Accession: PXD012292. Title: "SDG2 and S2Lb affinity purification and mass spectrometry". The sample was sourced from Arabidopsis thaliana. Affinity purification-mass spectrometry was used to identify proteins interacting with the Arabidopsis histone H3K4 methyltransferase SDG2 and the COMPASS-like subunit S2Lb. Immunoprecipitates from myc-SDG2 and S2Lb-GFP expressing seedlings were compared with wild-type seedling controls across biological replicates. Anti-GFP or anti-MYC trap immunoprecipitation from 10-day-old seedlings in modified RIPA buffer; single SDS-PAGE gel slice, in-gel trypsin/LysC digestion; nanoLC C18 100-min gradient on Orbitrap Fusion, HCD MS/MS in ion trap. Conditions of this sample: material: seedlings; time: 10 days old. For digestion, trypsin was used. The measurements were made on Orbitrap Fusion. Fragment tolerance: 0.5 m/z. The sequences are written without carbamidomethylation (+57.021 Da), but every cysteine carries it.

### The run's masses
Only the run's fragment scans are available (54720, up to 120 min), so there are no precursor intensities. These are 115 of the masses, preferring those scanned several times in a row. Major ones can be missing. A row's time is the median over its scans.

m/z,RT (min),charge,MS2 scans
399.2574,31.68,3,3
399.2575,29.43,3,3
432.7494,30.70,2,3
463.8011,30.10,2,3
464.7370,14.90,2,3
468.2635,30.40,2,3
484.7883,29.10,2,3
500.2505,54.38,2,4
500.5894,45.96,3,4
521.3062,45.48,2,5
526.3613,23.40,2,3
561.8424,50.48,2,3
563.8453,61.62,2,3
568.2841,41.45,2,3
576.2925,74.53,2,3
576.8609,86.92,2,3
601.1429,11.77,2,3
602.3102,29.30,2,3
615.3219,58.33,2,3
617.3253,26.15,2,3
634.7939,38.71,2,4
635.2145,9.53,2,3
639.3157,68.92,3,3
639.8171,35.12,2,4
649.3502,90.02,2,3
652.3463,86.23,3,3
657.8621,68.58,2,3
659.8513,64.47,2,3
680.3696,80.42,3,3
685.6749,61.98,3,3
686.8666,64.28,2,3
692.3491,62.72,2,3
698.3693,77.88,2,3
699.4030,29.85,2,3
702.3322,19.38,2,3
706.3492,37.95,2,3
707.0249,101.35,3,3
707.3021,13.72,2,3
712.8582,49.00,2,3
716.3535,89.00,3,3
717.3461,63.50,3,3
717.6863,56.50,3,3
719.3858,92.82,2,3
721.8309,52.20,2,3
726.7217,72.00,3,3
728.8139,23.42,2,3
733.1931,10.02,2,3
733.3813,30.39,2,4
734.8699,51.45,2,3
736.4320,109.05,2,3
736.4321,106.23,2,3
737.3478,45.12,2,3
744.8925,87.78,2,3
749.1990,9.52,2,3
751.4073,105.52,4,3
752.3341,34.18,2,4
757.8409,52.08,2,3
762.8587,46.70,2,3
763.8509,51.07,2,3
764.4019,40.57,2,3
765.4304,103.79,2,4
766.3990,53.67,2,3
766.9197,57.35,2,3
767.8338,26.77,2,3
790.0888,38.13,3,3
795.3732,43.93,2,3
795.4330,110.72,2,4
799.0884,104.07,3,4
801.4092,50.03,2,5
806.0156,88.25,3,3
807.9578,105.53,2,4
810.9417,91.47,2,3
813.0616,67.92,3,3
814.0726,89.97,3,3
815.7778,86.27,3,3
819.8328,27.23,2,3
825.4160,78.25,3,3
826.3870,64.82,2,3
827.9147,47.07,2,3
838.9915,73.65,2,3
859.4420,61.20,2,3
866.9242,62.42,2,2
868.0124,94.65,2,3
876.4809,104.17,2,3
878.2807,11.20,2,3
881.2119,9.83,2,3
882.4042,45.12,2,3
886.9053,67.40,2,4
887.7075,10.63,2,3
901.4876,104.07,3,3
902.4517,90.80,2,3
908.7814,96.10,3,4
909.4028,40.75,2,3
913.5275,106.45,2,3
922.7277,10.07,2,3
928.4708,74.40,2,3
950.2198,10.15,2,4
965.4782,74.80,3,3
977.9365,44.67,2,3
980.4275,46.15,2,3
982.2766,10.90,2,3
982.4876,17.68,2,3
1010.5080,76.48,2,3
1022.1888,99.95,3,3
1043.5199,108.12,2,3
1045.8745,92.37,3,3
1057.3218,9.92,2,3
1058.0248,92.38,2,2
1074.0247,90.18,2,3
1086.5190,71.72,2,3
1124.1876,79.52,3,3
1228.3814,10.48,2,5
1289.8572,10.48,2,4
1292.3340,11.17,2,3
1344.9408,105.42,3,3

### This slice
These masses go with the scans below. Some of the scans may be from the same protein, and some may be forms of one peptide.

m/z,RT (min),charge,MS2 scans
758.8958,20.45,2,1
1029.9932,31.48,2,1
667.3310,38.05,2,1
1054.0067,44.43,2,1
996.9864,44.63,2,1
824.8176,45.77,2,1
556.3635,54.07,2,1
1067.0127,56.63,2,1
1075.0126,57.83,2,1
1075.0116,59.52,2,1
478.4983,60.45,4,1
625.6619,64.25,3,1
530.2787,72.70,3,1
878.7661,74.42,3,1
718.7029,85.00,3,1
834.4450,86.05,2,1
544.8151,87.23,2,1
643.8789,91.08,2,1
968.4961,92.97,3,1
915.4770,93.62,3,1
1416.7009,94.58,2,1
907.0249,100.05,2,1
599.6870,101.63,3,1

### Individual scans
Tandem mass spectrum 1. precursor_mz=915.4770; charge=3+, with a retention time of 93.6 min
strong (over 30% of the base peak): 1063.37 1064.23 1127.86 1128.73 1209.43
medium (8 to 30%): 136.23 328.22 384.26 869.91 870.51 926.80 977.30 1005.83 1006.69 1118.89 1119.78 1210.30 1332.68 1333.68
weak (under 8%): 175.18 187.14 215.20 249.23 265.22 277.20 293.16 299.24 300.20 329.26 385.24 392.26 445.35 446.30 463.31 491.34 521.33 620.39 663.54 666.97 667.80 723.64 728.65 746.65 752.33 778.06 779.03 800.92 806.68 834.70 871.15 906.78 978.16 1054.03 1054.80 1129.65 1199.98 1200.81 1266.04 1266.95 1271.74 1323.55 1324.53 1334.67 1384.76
Shortlist:
1. VDLYEN(+0.98)GTIAIVEAVSPELGNRVER | 85%
Assignments: 175.18 is y1+; 728.65 is y13++; 778.06 is y14++; 834.70 is y15++; 869.91 is y16++; 926.80 is y17++; 977.30 is y18++; 1005.83 is y19++; 1063.37 is y20++; 1127.86 is y21++; 1209.43 is y22++; 1266.04 is y23++; 1323.55 is y24++; 215.20 is b2+; 328.22 is b3+; 491.34 is b4+; 620.39 is b5+; 1118.89 is y21-H2O++; 1271.74 is b12-H2O+; 187.14 is a2+; 300.20 is a3+; 136.23 is imm. Y

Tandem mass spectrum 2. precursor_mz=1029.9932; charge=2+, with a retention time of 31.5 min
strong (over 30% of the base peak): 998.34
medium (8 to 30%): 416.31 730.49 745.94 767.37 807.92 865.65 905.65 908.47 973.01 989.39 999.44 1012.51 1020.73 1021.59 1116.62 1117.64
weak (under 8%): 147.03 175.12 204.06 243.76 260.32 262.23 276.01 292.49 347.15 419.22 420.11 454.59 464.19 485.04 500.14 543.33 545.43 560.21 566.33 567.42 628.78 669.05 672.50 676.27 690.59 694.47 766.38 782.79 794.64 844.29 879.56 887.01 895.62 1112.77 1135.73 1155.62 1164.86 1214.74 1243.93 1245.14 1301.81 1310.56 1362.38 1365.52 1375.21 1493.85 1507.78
Shortlist:
1. RSGGGM(+15.99)GGPGGPGNPLQFGQSK | 90%
Assignments: 147.03 is y1+; 419.22 is y4+; 566.33 is y5+; 694.47 is y6+; 908.47 is y20++; 1493.85 is b17+; 545.43 is b6-NH3+; 1020.73 is precursor-H2O++; 567.42 is y5+ 13C

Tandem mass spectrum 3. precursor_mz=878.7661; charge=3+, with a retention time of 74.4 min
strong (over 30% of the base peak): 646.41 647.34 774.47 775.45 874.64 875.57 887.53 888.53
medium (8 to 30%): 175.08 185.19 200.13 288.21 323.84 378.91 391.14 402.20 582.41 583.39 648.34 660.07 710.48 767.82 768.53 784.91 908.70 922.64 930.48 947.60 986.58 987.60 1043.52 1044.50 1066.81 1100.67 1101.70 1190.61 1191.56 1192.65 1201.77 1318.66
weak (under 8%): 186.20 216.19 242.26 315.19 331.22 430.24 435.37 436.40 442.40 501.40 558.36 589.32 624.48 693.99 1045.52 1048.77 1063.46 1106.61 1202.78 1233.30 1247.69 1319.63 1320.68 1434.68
Shortlist:
1. AQEM(+15.99)FGHLLFGADTNVIQPM(+15.99)NIR | 99%
Assignments: 175.08 is y1+; 288.21 is y2+; 402.20 is y3+; 646.41 is y5+; 323.84 is y5++; 774.47 is y6+; 887.53 is y7+; 986.58 is y8+; 1100.67 is y9+; 1201.77 is y10+; 200.13 is b2+; 930.48 is b8+; 1190.61 is b10+; 1247.69 is b11+; 624.48 is b11++; 1318.66 is b12+; 660.07 is b12++; 767.82 is b14++; 874.64 is b16++; 1043.52 is b9+ or b19++; 647.34 is y5+ 13C; 775.45 is y6+ 13C; 888.53 is y7+ 13C; 987.60 is y8+ 13C; 1101.70 is y9+ 13C; 1202.78 is y10+ 13C; 1319.63 is b12+ 13C

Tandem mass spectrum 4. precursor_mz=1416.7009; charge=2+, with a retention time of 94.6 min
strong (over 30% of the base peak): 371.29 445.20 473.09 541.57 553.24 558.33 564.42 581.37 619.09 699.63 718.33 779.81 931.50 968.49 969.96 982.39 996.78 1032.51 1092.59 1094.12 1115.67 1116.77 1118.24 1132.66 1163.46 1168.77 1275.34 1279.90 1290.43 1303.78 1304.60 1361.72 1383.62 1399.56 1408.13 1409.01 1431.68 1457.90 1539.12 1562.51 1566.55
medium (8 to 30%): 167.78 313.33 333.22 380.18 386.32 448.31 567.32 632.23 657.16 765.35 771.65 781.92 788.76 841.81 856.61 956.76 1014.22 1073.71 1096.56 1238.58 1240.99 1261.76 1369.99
Shortlist:
1. GPLSLISQSQNLYQSTFSYCLPNSK | 90%
Assignments: 445.20 is y4+; 558.33 is y5+; 718.33 is y6+; 968.49 is y8+; 1115.67 is y9+; 1303.78 is y11+; 1431.68 is y12+; 581.37 is b6+; 1238.58 is b12+; 1116.77 is y9+ 13C; 1304.60 is y11+ 13C

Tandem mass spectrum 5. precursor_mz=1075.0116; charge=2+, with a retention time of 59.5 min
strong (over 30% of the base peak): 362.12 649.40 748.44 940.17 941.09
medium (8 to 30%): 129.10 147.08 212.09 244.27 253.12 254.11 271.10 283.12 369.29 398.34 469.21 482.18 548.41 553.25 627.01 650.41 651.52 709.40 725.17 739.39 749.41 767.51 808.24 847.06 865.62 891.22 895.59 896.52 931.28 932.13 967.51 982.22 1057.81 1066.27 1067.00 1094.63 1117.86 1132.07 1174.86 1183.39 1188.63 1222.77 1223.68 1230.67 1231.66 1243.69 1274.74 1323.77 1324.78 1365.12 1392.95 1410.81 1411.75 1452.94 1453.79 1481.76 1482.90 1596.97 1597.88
Shortlist:
1. (+42.01)-NNPNADASTQQAFVTSVTNK | 70%
Assignments: 147.08 is y1+; 362.12 is y3+; 548.41 is y5+; 649.40 is y6+; 748.44 is y7+; 895.59 is y8+; 1094.63 is y10+; 1222.77 is y11+; 1323.77 is y12+; 1410.81 is y13+; 1481.76 is y14+; 1596.97 is y15+; 940.17 is y18++; 271.10 is b2+; 482.18 is b4+; 553.25 is b5+; 739.39 is b7+; 1183.39 is b11+; 253.12 is b2-H2O+; 808.24 is b8-H2O+; 129.10 is a1+ or y1-H2O+; 1066.27 is precursor-H2O++; 749.41 is y7+ 13C; 1411.75 is y13+ 13C; 1597.88 is y15+ 13C

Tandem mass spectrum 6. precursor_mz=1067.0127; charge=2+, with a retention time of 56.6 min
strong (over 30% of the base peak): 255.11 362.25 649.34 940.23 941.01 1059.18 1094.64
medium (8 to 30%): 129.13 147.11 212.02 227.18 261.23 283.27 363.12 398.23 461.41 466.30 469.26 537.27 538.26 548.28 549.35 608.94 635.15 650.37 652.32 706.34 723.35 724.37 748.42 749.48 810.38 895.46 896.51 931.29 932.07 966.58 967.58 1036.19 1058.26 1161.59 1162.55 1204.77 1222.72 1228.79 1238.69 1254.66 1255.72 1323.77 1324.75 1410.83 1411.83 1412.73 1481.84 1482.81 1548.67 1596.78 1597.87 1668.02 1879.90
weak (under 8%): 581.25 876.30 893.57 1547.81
Shortlist:
1. (+26.02)-NNPNADASTQQAFVTSVTNK | 90%
Assignments: 147.11 is y1+; 261.23 is y2+; 362.25 is y3+; 461.41 is y4+; 548.28 is y5+; 649.34 is y6+; 748.42 is y7+; 895.46 is y8+; 966.58 is y9+; 1094.64 is y10+; 1222.72 is y11+; 1323.77 is y12+; 1410.83 is y13+; 1481.84 is y14+; 1596.78 is y15+; 940.23 is y18++; 255.11 is b2+; 466.30 is b4+; 537.27 is b5+; 652.32 is b6+; 723.35 is b7+; 810.38 is b8+; 1238.69 is b12+; 129.13 is y1-H2O+; 1204.77 is y11-H2O+; 635.15 is b6-NH3+; 706.34 is b7-NH3+; 893.57 is b9-H2O+; 227.18 is a2+; 1058.26 is precursor-H2O++; 363.12 is y3+ 13C; 549.35 is y5+ 13C; 650.37 is y6+ 13C; 724.37 is b7+ 13C; 749.48 is y7+ 13C; 1324.75 is y12+ 13C; 1411.83 is y13+ 13C; 1482.81 is y14+ 13C

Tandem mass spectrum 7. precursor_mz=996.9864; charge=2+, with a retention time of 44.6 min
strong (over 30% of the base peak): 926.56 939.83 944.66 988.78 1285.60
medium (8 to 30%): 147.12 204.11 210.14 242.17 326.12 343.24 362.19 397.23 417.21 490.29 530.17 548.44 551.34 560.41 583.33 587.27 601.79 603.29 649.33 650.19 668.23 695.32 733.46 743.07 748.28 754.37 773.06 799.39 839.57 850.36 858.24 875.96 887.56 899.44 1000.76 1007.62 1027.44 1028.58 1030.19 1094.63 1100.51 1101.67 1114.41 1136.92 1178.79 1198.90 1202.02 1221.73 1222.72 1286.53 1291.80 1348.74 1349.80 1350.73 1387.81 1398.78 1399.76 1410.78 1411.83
Relative to scan 6, this peptide measures about 140.05 Da lighter. Recurring here: scan 6's y1+, y3+, y5+, y6+, y10+, y11+, y13+ and y18++. Moved by the same mass: that scan's b4+ to 326.12 (b3+ here), b5+ to 397.23 (b4+ here), b7+ to 583.33 (b6+ here).
Shortlist:
1. NPNADASTQQAFVTSVTNK | 99%
Assignments: 147.12 is y1+; 362.19 is y3+; 548.44 is y5+; 649.33 is y6+; 1094.63 is y10+; 1222.72 is y11+; 1410.78 is y13+; 939.83 is y18++; 326.12 is b3+; 397.23 is b4+; 583.33 is b6+; 899.44 is b9+; 1027.44 is b10+; 754.37 is b8-NH3+; 1028.58 is b10+ 13C; 1411.83 is y13+ 13C

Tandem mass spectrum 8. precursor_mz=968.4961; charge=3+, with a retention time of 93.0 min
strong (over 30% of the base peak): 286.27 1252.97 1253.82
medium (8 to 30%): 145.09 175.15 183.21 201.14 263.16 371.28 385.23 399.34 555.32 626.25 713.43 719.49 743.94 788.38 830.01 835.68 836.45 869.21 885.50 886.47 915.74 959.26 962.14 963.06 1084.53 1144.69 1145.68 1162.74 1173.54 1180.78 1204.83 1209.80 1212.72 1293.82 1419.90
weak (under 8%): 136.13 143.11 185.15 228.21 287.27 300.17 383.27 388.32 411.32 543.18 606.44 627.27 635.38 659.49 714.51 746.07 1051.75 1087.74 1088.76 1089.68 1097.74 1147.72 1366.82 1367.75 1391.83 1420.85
Shortlist:
1. GLDIPNVDLVIHYELPNDPETFVHR as its M+1 isotope | 65%
2. GLDIPNVDLVIHYELPN(+0.98)DPETFVHR | 20%
Assignments under the best match: 175.15 is y1+; 411.32 is y3+; 659.49 is y5+; 788.38 is y6+; 885.50 is y7+; 606.44 is y10++; 1097.74 is y18++; 1252.97 is y21++; 835.68 is y21+++; 1366.82 is y23++; 286.27 is b3+; 399.34 is b4+; 1173.54 is b21++; 1088.76 is y18-H2O++; 143.11 is a2+; 371.28 is a4+; 136.13 is imm. Y; 886.47 is y7+ 13C

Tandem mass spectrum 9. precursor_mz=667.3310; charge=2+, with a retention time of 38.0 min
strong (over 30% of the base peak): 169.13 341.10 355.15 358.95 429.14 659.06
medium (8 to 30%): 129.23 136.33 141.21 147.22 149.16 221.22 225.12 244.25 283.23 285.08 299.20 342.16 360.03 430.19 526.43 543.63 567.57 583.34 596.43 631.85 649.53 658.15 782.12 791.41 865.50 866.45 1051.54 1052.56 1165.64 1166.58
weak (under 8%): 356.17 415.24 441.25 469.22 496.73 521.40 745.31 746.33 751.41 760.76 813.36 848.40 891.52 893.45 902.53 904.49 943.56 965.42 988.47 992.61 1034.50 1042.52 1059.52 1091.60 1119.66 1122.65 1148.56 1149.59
Shortlist:
1. (+26.02)-AANWNDDFVKK | 65%
Assignments: 147.22 is y1+; 521.40 is y4+; 751.41 is y6+; 865.50 is y7+; 1051.54 is y8+; 526.43 is y8++; 1165.64 is y9+; 169.13 is b2+; 283.23 is b3+; 469.22 is b4+; 583.34 is b5+; 813.36 is b7+; 1059.52 is b9+; 129.23 is y1-H2O+; 848.40 is y7-NH3+; 1034.50 is y8-NH3+; 1148.56 is y9-NH3+; 943.56 is b8-NH3+; 1042.52 is b9-NH3+; 141.21 is a2+; 441.25 is a4+; 866.45 is y7+ 13C; 1052.56 is y8+ 13C; 1149.59 is y9-NH3+ 13C; 1166.58 is y9+ 13C

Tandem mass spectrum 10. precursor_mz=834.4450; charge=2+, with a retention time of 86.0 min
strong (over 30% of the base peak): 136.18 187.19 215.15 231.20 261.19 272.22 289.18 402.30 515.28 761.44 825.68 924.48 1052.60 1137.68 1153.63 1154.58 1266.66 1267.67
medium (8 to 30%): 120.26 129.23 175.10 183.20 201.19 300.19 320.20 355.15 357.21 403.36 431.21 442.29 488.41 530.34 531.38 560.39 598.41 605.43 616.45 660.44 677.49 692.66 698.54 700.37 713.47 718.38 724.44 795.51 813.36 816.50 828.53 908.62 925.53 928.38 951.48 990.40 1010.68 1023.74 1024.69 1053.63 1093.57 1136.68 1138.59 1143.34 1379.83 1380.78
Shortlist:
1. (+26.02)-VYILTQYNSASLNR | 85%
Assignments: 175.10 is y1+; 560.39 is y5+; 761.44 is y7+; 924.48 is y8+; 1052.60 is y9+; 1153.63 is y10+; 1266.66 is y11+; 515.28 is b4+; 616.45 is b5+; 598.41 is b5-H2O+; 261.19 is a2+; 289.18 is y2+ or b2+; 402.30 is y3+ or b3+; 1379.83 is y12+ or b12+; 825.68 is precursor-H2O++; 136.18 is imm. Y; 925.53 is y8+ 13C; 1053.63 is y9+ 13C; 1154.58 is y10+ 13C; 1267.67 is y11+ 13C

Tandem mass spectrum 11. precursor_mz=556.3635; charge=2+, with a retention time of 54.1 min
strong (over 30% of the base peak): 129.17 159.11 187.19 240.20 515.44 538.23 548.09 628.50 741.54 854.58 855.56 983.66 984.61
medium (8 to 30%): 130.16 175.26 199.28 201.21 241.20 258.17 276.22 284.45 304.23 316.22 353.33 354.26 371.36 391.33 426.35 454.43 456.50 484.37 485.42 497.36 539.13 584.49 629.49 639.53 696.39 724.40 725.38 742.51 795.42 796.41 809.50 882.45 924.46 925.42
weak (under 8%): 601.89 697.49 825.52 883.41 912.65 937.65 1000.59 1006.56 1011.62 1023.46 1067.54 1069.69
Shortlist:
1. KEILLNLLR | 99%
Assignments: 175.26 is y1+; 515.44 is y4+; 628.50 is y5+; 741.54 is y6+; 854.58 is y7+; 983.66 is y8+; 258.17 is b2+; 484.37 is b4+; 937.65 is b8+; 497.36 is y4-H2O+; 240.20 is b2-H2O+; 353.33 is b3-H2O+; 371.36 is b3+ or y6++; 629.49 is y5+ 13C; 742.51 is y6+ 13C; 855.56 is y7+ 13C; 984.61 is y8+ 13C

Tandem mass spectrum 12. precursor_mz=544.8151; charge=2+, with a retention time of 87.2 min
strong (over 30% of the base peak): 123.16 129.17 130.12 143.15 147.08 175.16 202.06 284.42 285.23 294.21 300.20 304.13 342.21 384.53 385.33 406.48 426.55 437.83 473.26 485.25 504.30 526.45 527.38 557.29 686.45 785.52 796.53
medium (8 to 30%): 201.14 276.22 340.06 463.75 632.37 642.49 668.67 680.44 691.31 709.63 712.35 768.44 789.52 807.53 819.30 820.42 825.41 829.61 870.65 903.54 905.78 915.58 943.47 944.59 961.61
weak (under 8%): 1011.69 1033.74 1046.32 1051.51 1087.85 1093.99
Shortlist: not identified

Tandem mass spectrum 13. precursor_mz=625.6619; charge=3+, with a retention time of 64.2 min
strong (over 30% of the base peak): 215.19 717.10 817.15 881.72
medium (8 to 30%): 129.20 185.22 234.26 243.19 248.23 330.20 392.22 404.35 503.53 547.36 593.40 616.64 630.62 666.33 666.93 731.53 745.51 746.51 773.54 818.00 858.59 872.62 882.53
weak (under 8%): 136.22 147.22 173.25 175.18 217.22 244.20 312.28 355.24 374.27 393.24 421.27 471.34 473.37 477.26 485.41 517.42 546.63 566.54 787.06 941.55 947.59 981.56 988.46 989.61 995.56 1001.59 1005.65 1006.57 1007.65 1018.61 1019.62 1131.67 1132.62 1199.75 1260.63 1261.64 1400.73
Shortlist:
1. IESLTAEIEELRGAESK | 99%
Assignments: 147.22 is y1+; 234.26 is y2+; 1018.61 is y9+; 1131.67 is y10+; 566.54 is y10++; 1260.63 is y11+; 630.62 is y11++; 666.33 is y12++; 717.10 is y13++; 773.54 is y14++; 817.15 is y15++; 881.72 is y16++; 243.19 is b2+; 330.20 is b3+; 129.20 is y1-H2O+; 217.22 is y2-NH3+; 473.37 is y5-H2O+; 1001.59 is y9-NH3+; 872.62 is y16-H2O++; 312.28 is b3-H2O+; 215.19 is a2+; 1019.62 is y9+ 13C; 1132.62 is y10+ 13C

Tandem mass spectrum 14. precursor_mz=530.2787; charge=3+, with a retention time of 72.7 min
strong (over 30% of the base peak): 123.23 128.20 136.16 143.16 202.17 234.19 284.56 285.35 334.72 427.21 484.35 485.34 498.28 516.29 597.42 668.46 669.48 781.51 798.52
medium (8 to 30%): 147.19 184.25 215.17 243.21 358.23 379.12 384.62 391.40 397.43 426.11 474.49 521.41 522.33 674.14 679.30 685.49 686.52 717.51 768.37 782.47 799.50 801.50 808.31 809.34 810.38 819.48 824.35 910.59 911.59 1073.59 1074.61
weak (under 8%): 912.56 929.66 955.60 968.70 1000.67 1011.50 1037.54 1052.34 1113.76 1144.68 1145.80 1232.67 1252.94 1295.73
Shortlist:
1. (+42.01)-LSDSAYEIALSHIK | 90%
Assignments: 147.19 is y1+; 397.43 is y3+; 484.35 is y4+; 597.42 is y5+; 668.46 is y6+; 334.72 is y6++; 781.51 is y7+; 391.40 is y7++; 910.59 is y8+; 1073.59 is y9+; 1144.68 is y10+; 674.14 is y12++; 717.51 is y13++; 243.21 is b2+; 358.23 is b3+; 516.29 is b5+; 679.30 is b6+; 808.31 is b7+; 427.21 is b4-H2O+; 498.28 is b5-H2O+; 128.20 is a1+; 215.17 is a2+; 136.16 is imm. Y; 669.48 is y6+ 13C; 782.47 is y7+ 13C; 809.34 is b7+ 13C; 911.59 is y8+ 13C; 1145.80 is y10+ 13C

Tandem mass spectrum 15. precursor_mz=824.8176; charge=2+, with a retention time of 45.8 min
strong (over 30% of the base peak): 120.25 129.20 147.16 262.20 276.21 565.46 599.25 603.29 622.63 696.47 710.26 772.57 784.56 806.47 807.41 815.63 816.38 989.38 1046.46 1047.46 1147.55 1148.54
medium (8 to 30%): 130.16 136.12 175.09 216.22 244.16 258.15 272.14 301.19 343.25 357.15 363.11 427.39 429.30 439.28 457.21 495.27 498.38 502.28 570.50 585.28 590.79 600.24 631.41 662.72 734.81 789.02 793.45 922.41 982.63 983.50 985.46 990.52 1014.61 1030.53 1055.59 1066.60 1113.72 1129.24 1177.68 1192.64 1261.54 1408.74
Shortlist:
1. (-17.03)-QEFNTGM(+15.99)DQCYEK | 99%
Assignments: 147.16 is y1+; 276.21 is y2+; 439.28 is y3+; 599.25 is y4+; 989.38 is y7+; 495.27 is y7++; 1046.46 is y8+; 1147.55 is y9+; 1261.54 is y10+; 631.41 is y10++; 1408.74 is y11+; 502.28 is b4+; 603.29 is b5+; 807.41 is b7+; 922.41 is b8+; 129.20 is y1-H2O+; 258.15 is y2-H2O+; 585.28 is b5-H2O+; 815.63 is precursor-H2O++; 120.25 is imm. F; 136.12 is imm. Y; 990.52 is y7+ 13C; 1047.46 is y8+ 13C

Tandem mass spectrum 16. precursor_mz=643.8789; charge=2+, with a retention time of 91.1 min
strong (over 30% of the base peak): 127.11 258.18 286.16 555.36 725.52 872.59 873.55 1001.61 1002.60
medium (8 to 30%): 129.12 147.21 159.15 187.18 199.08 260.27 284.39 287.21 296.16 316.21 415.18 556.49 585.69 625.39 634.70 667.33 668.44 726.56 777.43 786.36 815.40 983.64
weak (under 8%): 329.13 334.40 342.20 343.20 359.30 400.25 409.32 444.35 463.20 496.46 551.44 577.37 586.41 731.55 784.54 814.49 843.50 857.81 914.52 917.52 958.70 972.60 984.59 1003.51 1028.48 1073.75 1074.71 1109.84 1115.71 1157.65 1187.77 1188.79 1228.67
Shortlist:
1. VWEFGIPVVIK | 99%
Assignments: 147.21 is y1+; 260.27 is y2+; 359.30 is y3+; 555.36 is y5+; 668.44 is y6+; 725.52 is y7+; 872.59 is y8+; 1001.61 is y9+; 1187.77 is y10+; 286.16 is b2+; 415.18 is b3+; 129.12 is y1-H2O+; 342.20 is y3-NH3+; 983.64 is y9-H2O+; 258.18 is a2+; 634.70 is precursor-H2O++; 159.15 is imm. W; 556.49 is y5+ 13C; 726.56 is y7+ 13C; 873.55 is y8+ 13C; 1002.60 is y9+ 13C; 1188.79 is y10+ 13C

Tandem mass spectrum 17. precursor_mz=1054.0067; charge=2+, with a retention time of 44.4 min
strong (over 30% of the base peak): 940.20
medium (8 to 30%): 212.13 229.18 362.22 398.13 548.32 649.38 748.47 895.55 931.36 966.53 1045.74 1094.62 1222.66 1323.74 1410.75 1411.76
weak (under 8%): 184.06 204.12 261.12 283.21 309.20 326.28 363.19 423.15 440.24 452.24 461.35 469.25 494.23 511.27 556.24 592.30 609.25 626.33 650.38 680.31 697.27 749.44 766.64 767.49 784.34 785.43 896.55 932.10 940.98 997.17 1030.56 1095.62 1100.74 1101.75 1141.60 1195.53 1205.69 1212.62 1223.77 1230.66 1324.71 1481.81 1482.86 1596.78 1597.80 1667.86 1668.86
Compared with scan 6, the neutral mass is about 26.01 Da lighter. Shared peaks include that scan's y9+, y10+, y11+, y12+, y13+, y14+, y15+ and y18++. Moved by the same mass: that scan's b2+ to 229.18, b4+ to 440.24, b5+ to 511.27, b6+ to 626.33, b7+ to 697.27.
Shortlist:
1. NNPNADASTQQAFVTSVTNK | 99%
Assignments: 261.12 is y2+; 362.22 is y3+; 461.35 is y4+; 548.32 is y5+; 649.38 is y6+; 748.47 is y7+; 895.55 is y8+; 966.53 is y9+; 1094.62 is y10+; 1222.66 is y11+; 1323.74 is y12+; 1410.75 is y13+; 1481.81 is y14+; 1596.78 is y15+; 1667.86 is y16+; 940.20 is y18++; 997.17 is y19++; 229.18 is b2+; 326.28 is b3+; 440.24 is b4+; 511.27 is b5+; 626.33 is b6+; 697.27 is b7+; 784.34 is b8+; 1141.60 is b11+; 1212.62 is b12+; 1205.69 is y11-NH3+; 212.13 is b2-NH3+; 309.20 is b3-NH3+; 423.15 is b4-NH3+; 494.23 is b5-NH3+; 609.25 is b6-NH3+; 680.31 is b7-NH3+; 1195.53 is b12-NH3+; 1045.74 is precursor-NH3++; 363.19 is y3+ 13C; 650.38 is y6+ 13C; 749.44 is y7+ 13C; 896.55 is y8+ 13C; 1095.62 is y10+ 13C; 1223.77 is y11+ 13C; 1324.71 is y12+ 13C; 1411.76 is y13+ 13C; 1482.86 is y14+ 13C; 1597.80 is y15+ 13C; 1668.86 is y16+ 13C

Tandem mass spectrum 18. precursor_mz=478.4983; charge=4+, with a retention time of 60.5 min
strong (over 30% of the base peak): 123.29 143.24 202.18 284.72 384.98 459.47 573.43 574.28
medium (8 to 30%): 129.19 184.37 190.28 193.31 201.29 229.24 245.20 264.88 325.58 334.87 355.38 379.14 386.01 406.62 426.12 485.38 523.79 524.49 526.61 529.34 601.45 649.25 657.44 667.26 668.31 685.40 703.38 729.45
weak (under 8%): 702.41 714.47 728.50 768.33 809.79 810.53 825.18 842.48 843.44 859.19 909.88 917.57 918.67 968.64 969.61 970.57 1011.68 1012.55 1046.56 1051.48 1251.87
Shortlist:
1. QDFM(+15.99)EVVEFLKKPER | 99%
Assignments: 201.29 is y3++; 529.34 is y4+; 657.44 is y5+; 917.57 is y7+; 459.47 is y7++; 1046.56 is y8+; 523.79 is y8++; 573.43 is y9++; 667.26 is b5+; 649.25 is b5-H2O+; 918.67 is y7+ 13C

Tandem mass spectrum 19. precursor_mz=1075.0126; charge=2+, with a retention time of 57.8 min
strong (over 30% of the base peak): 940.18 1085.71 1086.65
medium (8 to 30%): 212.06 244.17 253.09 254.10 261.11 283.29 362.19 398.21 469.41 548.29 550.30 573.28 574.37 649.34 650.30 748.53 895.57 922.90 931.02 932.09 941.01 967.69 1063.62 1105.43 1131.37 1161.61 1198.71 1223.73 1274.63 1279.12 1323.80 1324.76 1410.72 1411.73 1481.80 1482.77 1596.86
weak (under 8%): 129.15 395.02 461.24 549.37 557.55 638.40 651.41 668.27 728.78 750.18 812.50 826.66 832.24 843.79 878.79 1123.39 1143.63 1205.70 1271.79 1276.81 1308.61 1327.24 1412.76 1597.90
Against scan 17, the neutral mass is about 42.01 Da heavier. Recurring here: scan 17's y6+, y7+, y8+, y12+, y13+, y14+, y15+ and y18++. Moved by the same mass: that scan's b6+ to 668.27.
Shortlist:
1. (+42.01)-NNPNADASTQQAFVTSVTNK | 65%
Assignments: 261.11 is y2+; 362.19 is y3+; 461.24 is y4+; 548.29 is y5+; 649.34 is y6+; 748.53 is y7+; 895.57 is y8+; 1323.80 is y12+; 1410.72 is y13+; 1481.80 is y14+; 1596.86 is y15+; 940.18 is y18++; 668.27 is b6+; 244.17 is y2-NH3+; 1205.70 is y11-NH3+; 931.02 is y18-H2O++; 253.09 is b2-H2O+; 549.37 is y5+ 13C; 1324.76 is y12+ 13C; 1411.73 is y13+ 13C; 1482.77 is y14+ 13C; 1597.90 is y15+ 13C

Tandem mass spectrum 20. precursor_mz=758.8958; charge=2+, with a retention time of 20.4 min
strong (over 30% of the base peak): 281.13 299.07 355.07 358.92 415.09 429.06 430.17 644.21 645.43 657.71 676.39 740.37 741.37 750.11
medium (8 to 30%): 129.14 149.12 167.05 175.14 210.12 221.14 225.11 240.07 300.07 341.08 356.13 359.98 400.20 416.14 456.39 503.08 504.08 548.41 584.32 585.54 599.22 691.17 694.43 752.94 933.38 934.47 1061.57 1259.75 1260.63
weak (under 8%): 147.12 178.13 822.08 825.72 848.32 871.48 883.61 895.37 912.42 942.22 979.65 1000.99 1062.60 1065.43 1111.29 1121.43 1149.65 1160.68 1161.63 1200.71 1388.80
Shortlist:
1. KEVVQGELTEEQK | 95%
Assignments: 147.12 is y1+; 933.38 is y8+; 1061.57 is y9+; 1160.68 is y10+; 1259.75 is y11+; 1388.80 is y12+; 456.39 is b4+; 584.32 is b5+; 883.61 is b8+; 129.14 is y1-H2O+; 240.07 is b2-H2O+; 750.11 is precursor-H2O++; 934.47 is y8+ 13C; 1062.60 is y9+ 13C; 1161.63 is y10+ 13C; 1260.63 is y11+ 13C

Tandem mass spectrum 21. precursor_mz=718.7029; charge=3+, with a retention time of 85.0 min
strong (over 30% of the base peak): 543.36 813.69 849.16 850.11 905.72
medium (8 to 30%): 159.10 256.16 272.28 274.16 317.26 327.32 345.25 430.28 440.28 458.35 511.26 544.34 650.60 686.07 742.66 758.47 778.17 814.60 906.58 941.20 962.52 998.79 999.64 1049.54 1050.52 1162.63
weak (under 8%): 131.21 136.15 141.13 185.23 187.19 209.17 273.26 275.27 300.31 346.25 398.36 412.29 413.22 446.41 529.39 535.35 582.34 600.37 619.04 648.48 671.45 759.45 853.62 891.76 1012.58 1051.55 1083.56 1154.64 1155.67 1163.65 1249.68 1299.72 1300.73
Shortlist:
1. GTDALAAALAHLSGFSQPPSSR | 99%
Assignments: 446.41 is y4+; 543.36 is y5+; 272.28 is y5++; 758.47 is y7+; 962.52 is y9+; 1049.54 is y10+; 1162.63 is y11+; 1299.72 is y12+; 650.60 is y12++; 686.07 is y13++; 778.17 is y15++; 813.69 is y16++; 849.16 is y17++; 905.72 is y18++; 941.20 is y19++; 998.79 is y20++; 159.10 is b2+; 274.16 is b3+; 345.25 is b4+; 458.35 is b5+; 529.39 is b6+; 600.37 is b7+; 1249.68 is b14+; 141.13 is b2-H2O+; 256.16 is b3-H2O+; 440.28 is b5-H2O+; 511.26 is b6-H2O+; 131.21 is a2+; 317.26 is a4+; 430.28 is a5+; 742.66 is y14++ or b16++; 544.34 is y5+ 13C; 759.45 is y7+ 13C; 1050.52 is y10+ 13C; 1163.65 is y11+ 13C; 1300.73 is y12+ 13C

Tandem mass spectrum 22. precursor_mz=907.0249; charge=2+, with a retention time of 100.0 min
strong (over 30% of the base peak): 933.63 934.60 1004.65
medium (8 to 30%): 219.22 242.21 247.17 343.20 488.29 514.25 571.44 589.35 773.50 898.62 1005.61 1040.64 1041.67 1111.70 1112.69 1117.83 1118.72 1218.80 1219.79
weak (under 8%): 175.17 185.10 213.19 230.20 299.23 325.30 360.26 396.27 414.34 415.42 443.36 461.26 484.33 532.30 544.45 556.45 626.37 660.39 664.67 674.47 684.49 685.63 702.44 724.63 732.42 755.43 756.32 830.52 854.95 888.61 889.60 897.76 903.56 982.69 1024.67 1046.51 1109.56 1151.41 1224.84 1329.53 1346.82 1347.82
Shortlist: unidentified

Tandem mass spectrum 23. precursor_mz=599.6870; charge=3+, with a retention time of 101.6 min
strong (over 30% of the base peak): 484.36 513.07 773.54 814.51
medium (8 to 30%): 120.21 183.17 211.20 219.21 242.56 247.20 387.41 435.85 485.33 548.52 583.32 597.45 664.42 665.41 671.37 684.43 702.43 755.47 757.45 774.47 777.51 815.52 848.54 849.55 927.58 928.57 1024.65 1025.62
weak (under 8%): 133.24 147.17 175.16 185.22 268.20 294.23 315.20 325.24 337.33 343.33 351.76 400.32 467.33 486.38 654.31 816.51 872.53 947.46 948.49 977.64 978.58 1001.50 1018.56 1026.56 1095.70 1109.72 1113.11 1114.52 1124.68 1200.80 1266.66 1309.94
Shortlist:
1. FVIQTLAPLGCLPIVR | 99%
Assignments: 175.16 is y1+; 387.41 is y3+; 484.36 is y4+; 597.45 is y5+; 757.45 is y6+; 814.51 is y7+; 927.58 is y8+; 1024.65 is y9+; 513.07 is y9++; 1095.70 is y10+; 548.52 is y10++; 1309.94 is y12+; 247.20 is b2+; 702.43 is b6+; 773.54 is b7+; 435.85 is b8++; 1200.80 is b11+; 467.33 is y4-NH3+; 684.43 is b6-H2O+; 755.47 is b7-H2O+; 219.21 is a2+; 120.21 is imm. F; 485.33 is y4+ 13C; 774.47 is b7+ 13C; 815.52 is y7+ 13C; 928.57 is y8+ 13C; 1025.62 is y9+ 13C

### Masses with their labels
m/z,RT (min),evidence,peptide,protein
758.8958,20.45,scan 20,KEVVQGELTEEQK,Pre-mRNA-processing factor 17 (Q9XIJ3)
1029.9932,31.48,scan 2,RSGGGM(+15.99)GGPGGPGNPLQFGQSK,FTSH2
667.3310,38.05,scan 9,(+26.02)-AANWNDDFVKK (uncertain),"GLL23, if the peptide is right"
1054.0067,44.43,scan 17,NNPNADASTQQAFVTSVTNK,GLL23
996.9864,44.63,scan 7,NPNADASTQQAFVTSVTNK,GLL23
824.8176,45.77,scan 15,(-17.03)-QEFNTGM(+15.99)DQCYEK,GLL23
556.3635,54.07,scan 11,KEILLNLLR,ADG2
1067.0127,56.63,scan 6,(+26.02)-NNPNADASTQQAFVTSVTNK,GLL23
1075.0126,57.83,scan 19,(+42.01)-NNPNADASTQQAFVTSVTNK (uncertain),"GLL23, if the peptide is right"
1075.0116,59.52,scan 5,(+42.01)-NNPNADASTQQAFVTSVTNK (uncertain),"GLL23, if the peptide is right"
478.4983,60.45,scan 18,QDFM(+15.99)EVVEFLKKPER,FTSH2 (or a close relative)
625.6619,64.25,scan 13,IESLTAEIEELRGAESK,PMD2
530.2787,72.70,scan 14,(+42.01)-LSDSAYEIALSHIK,FTSH2
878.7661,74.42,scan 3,AQEM(+15.99)FGHLLFGADTNVIQPM(+15.99)NIR,GLL23
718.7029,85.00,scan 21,GTDALAAALAHLSGFSQPPSSR,RH3
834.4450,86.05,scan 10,(+26.02)-VYILTQYNSASLNR,ADG2
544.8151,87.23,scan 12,unknown,-
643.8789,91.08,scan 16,VWEFGIPVVIK,Pre-mRNA-processing factor 17 (Q9XIJ3)
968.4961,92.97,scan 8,GLDIPNVDLVIHYELPNDPETFVHR as its M+1 isotope (uncertain),"RH3, if the peptide is right"
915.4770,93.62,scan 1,VDLYEN(+0.98)GTIAIVEAVSPELGNRVER,FTSH2
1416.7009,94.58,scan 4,GPLSLISQSQNLYQSTFSYCLPNSK,Peptidase A1 domain-containing protein (A0A384KZH7)
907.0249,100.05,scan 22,unknown,-
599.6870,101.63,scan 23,FVIQTLAPLGCLPIVR,GLL23 (or a close relative)

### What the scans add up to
- Scans 1, 2, 14 and 18: 4 peptides of ATP-dependent zinc metalloprotease FTSH 2, chloroplastic (FTSH2, O80860). These scans cover residues 109-133, 192-213, 237-251 and 625-638 of its 695 residues. 1 of the peptides could also come from a close relative.
- Scans 3, 6, 7, 15, 17 and 23: 5 peptides of Inactive GDSL esterase/lipase-like protein 23 (GLL23, Q8W4H8). These scans cover residues 169-188, 204-232 and 330-352 of its 386 residues. 1 of the peptides could also come from a close relative. Scans 5, 9 and 19 may belong here too.
- Scans 10 and 11: 2 peptides of Glucose-1-phosphate adenylyltransferase large subunit 1, chloroplastic (ADG2, P55229). These scans cover residues 139-152 and 310-318 of its 522 residues.
- Scans 16 and 20: 2 peptides of Pre-mRNA-processing factor 17 (Q9XIJ3). These scans cover residues 199-211 and 438-448 of its 616 residues.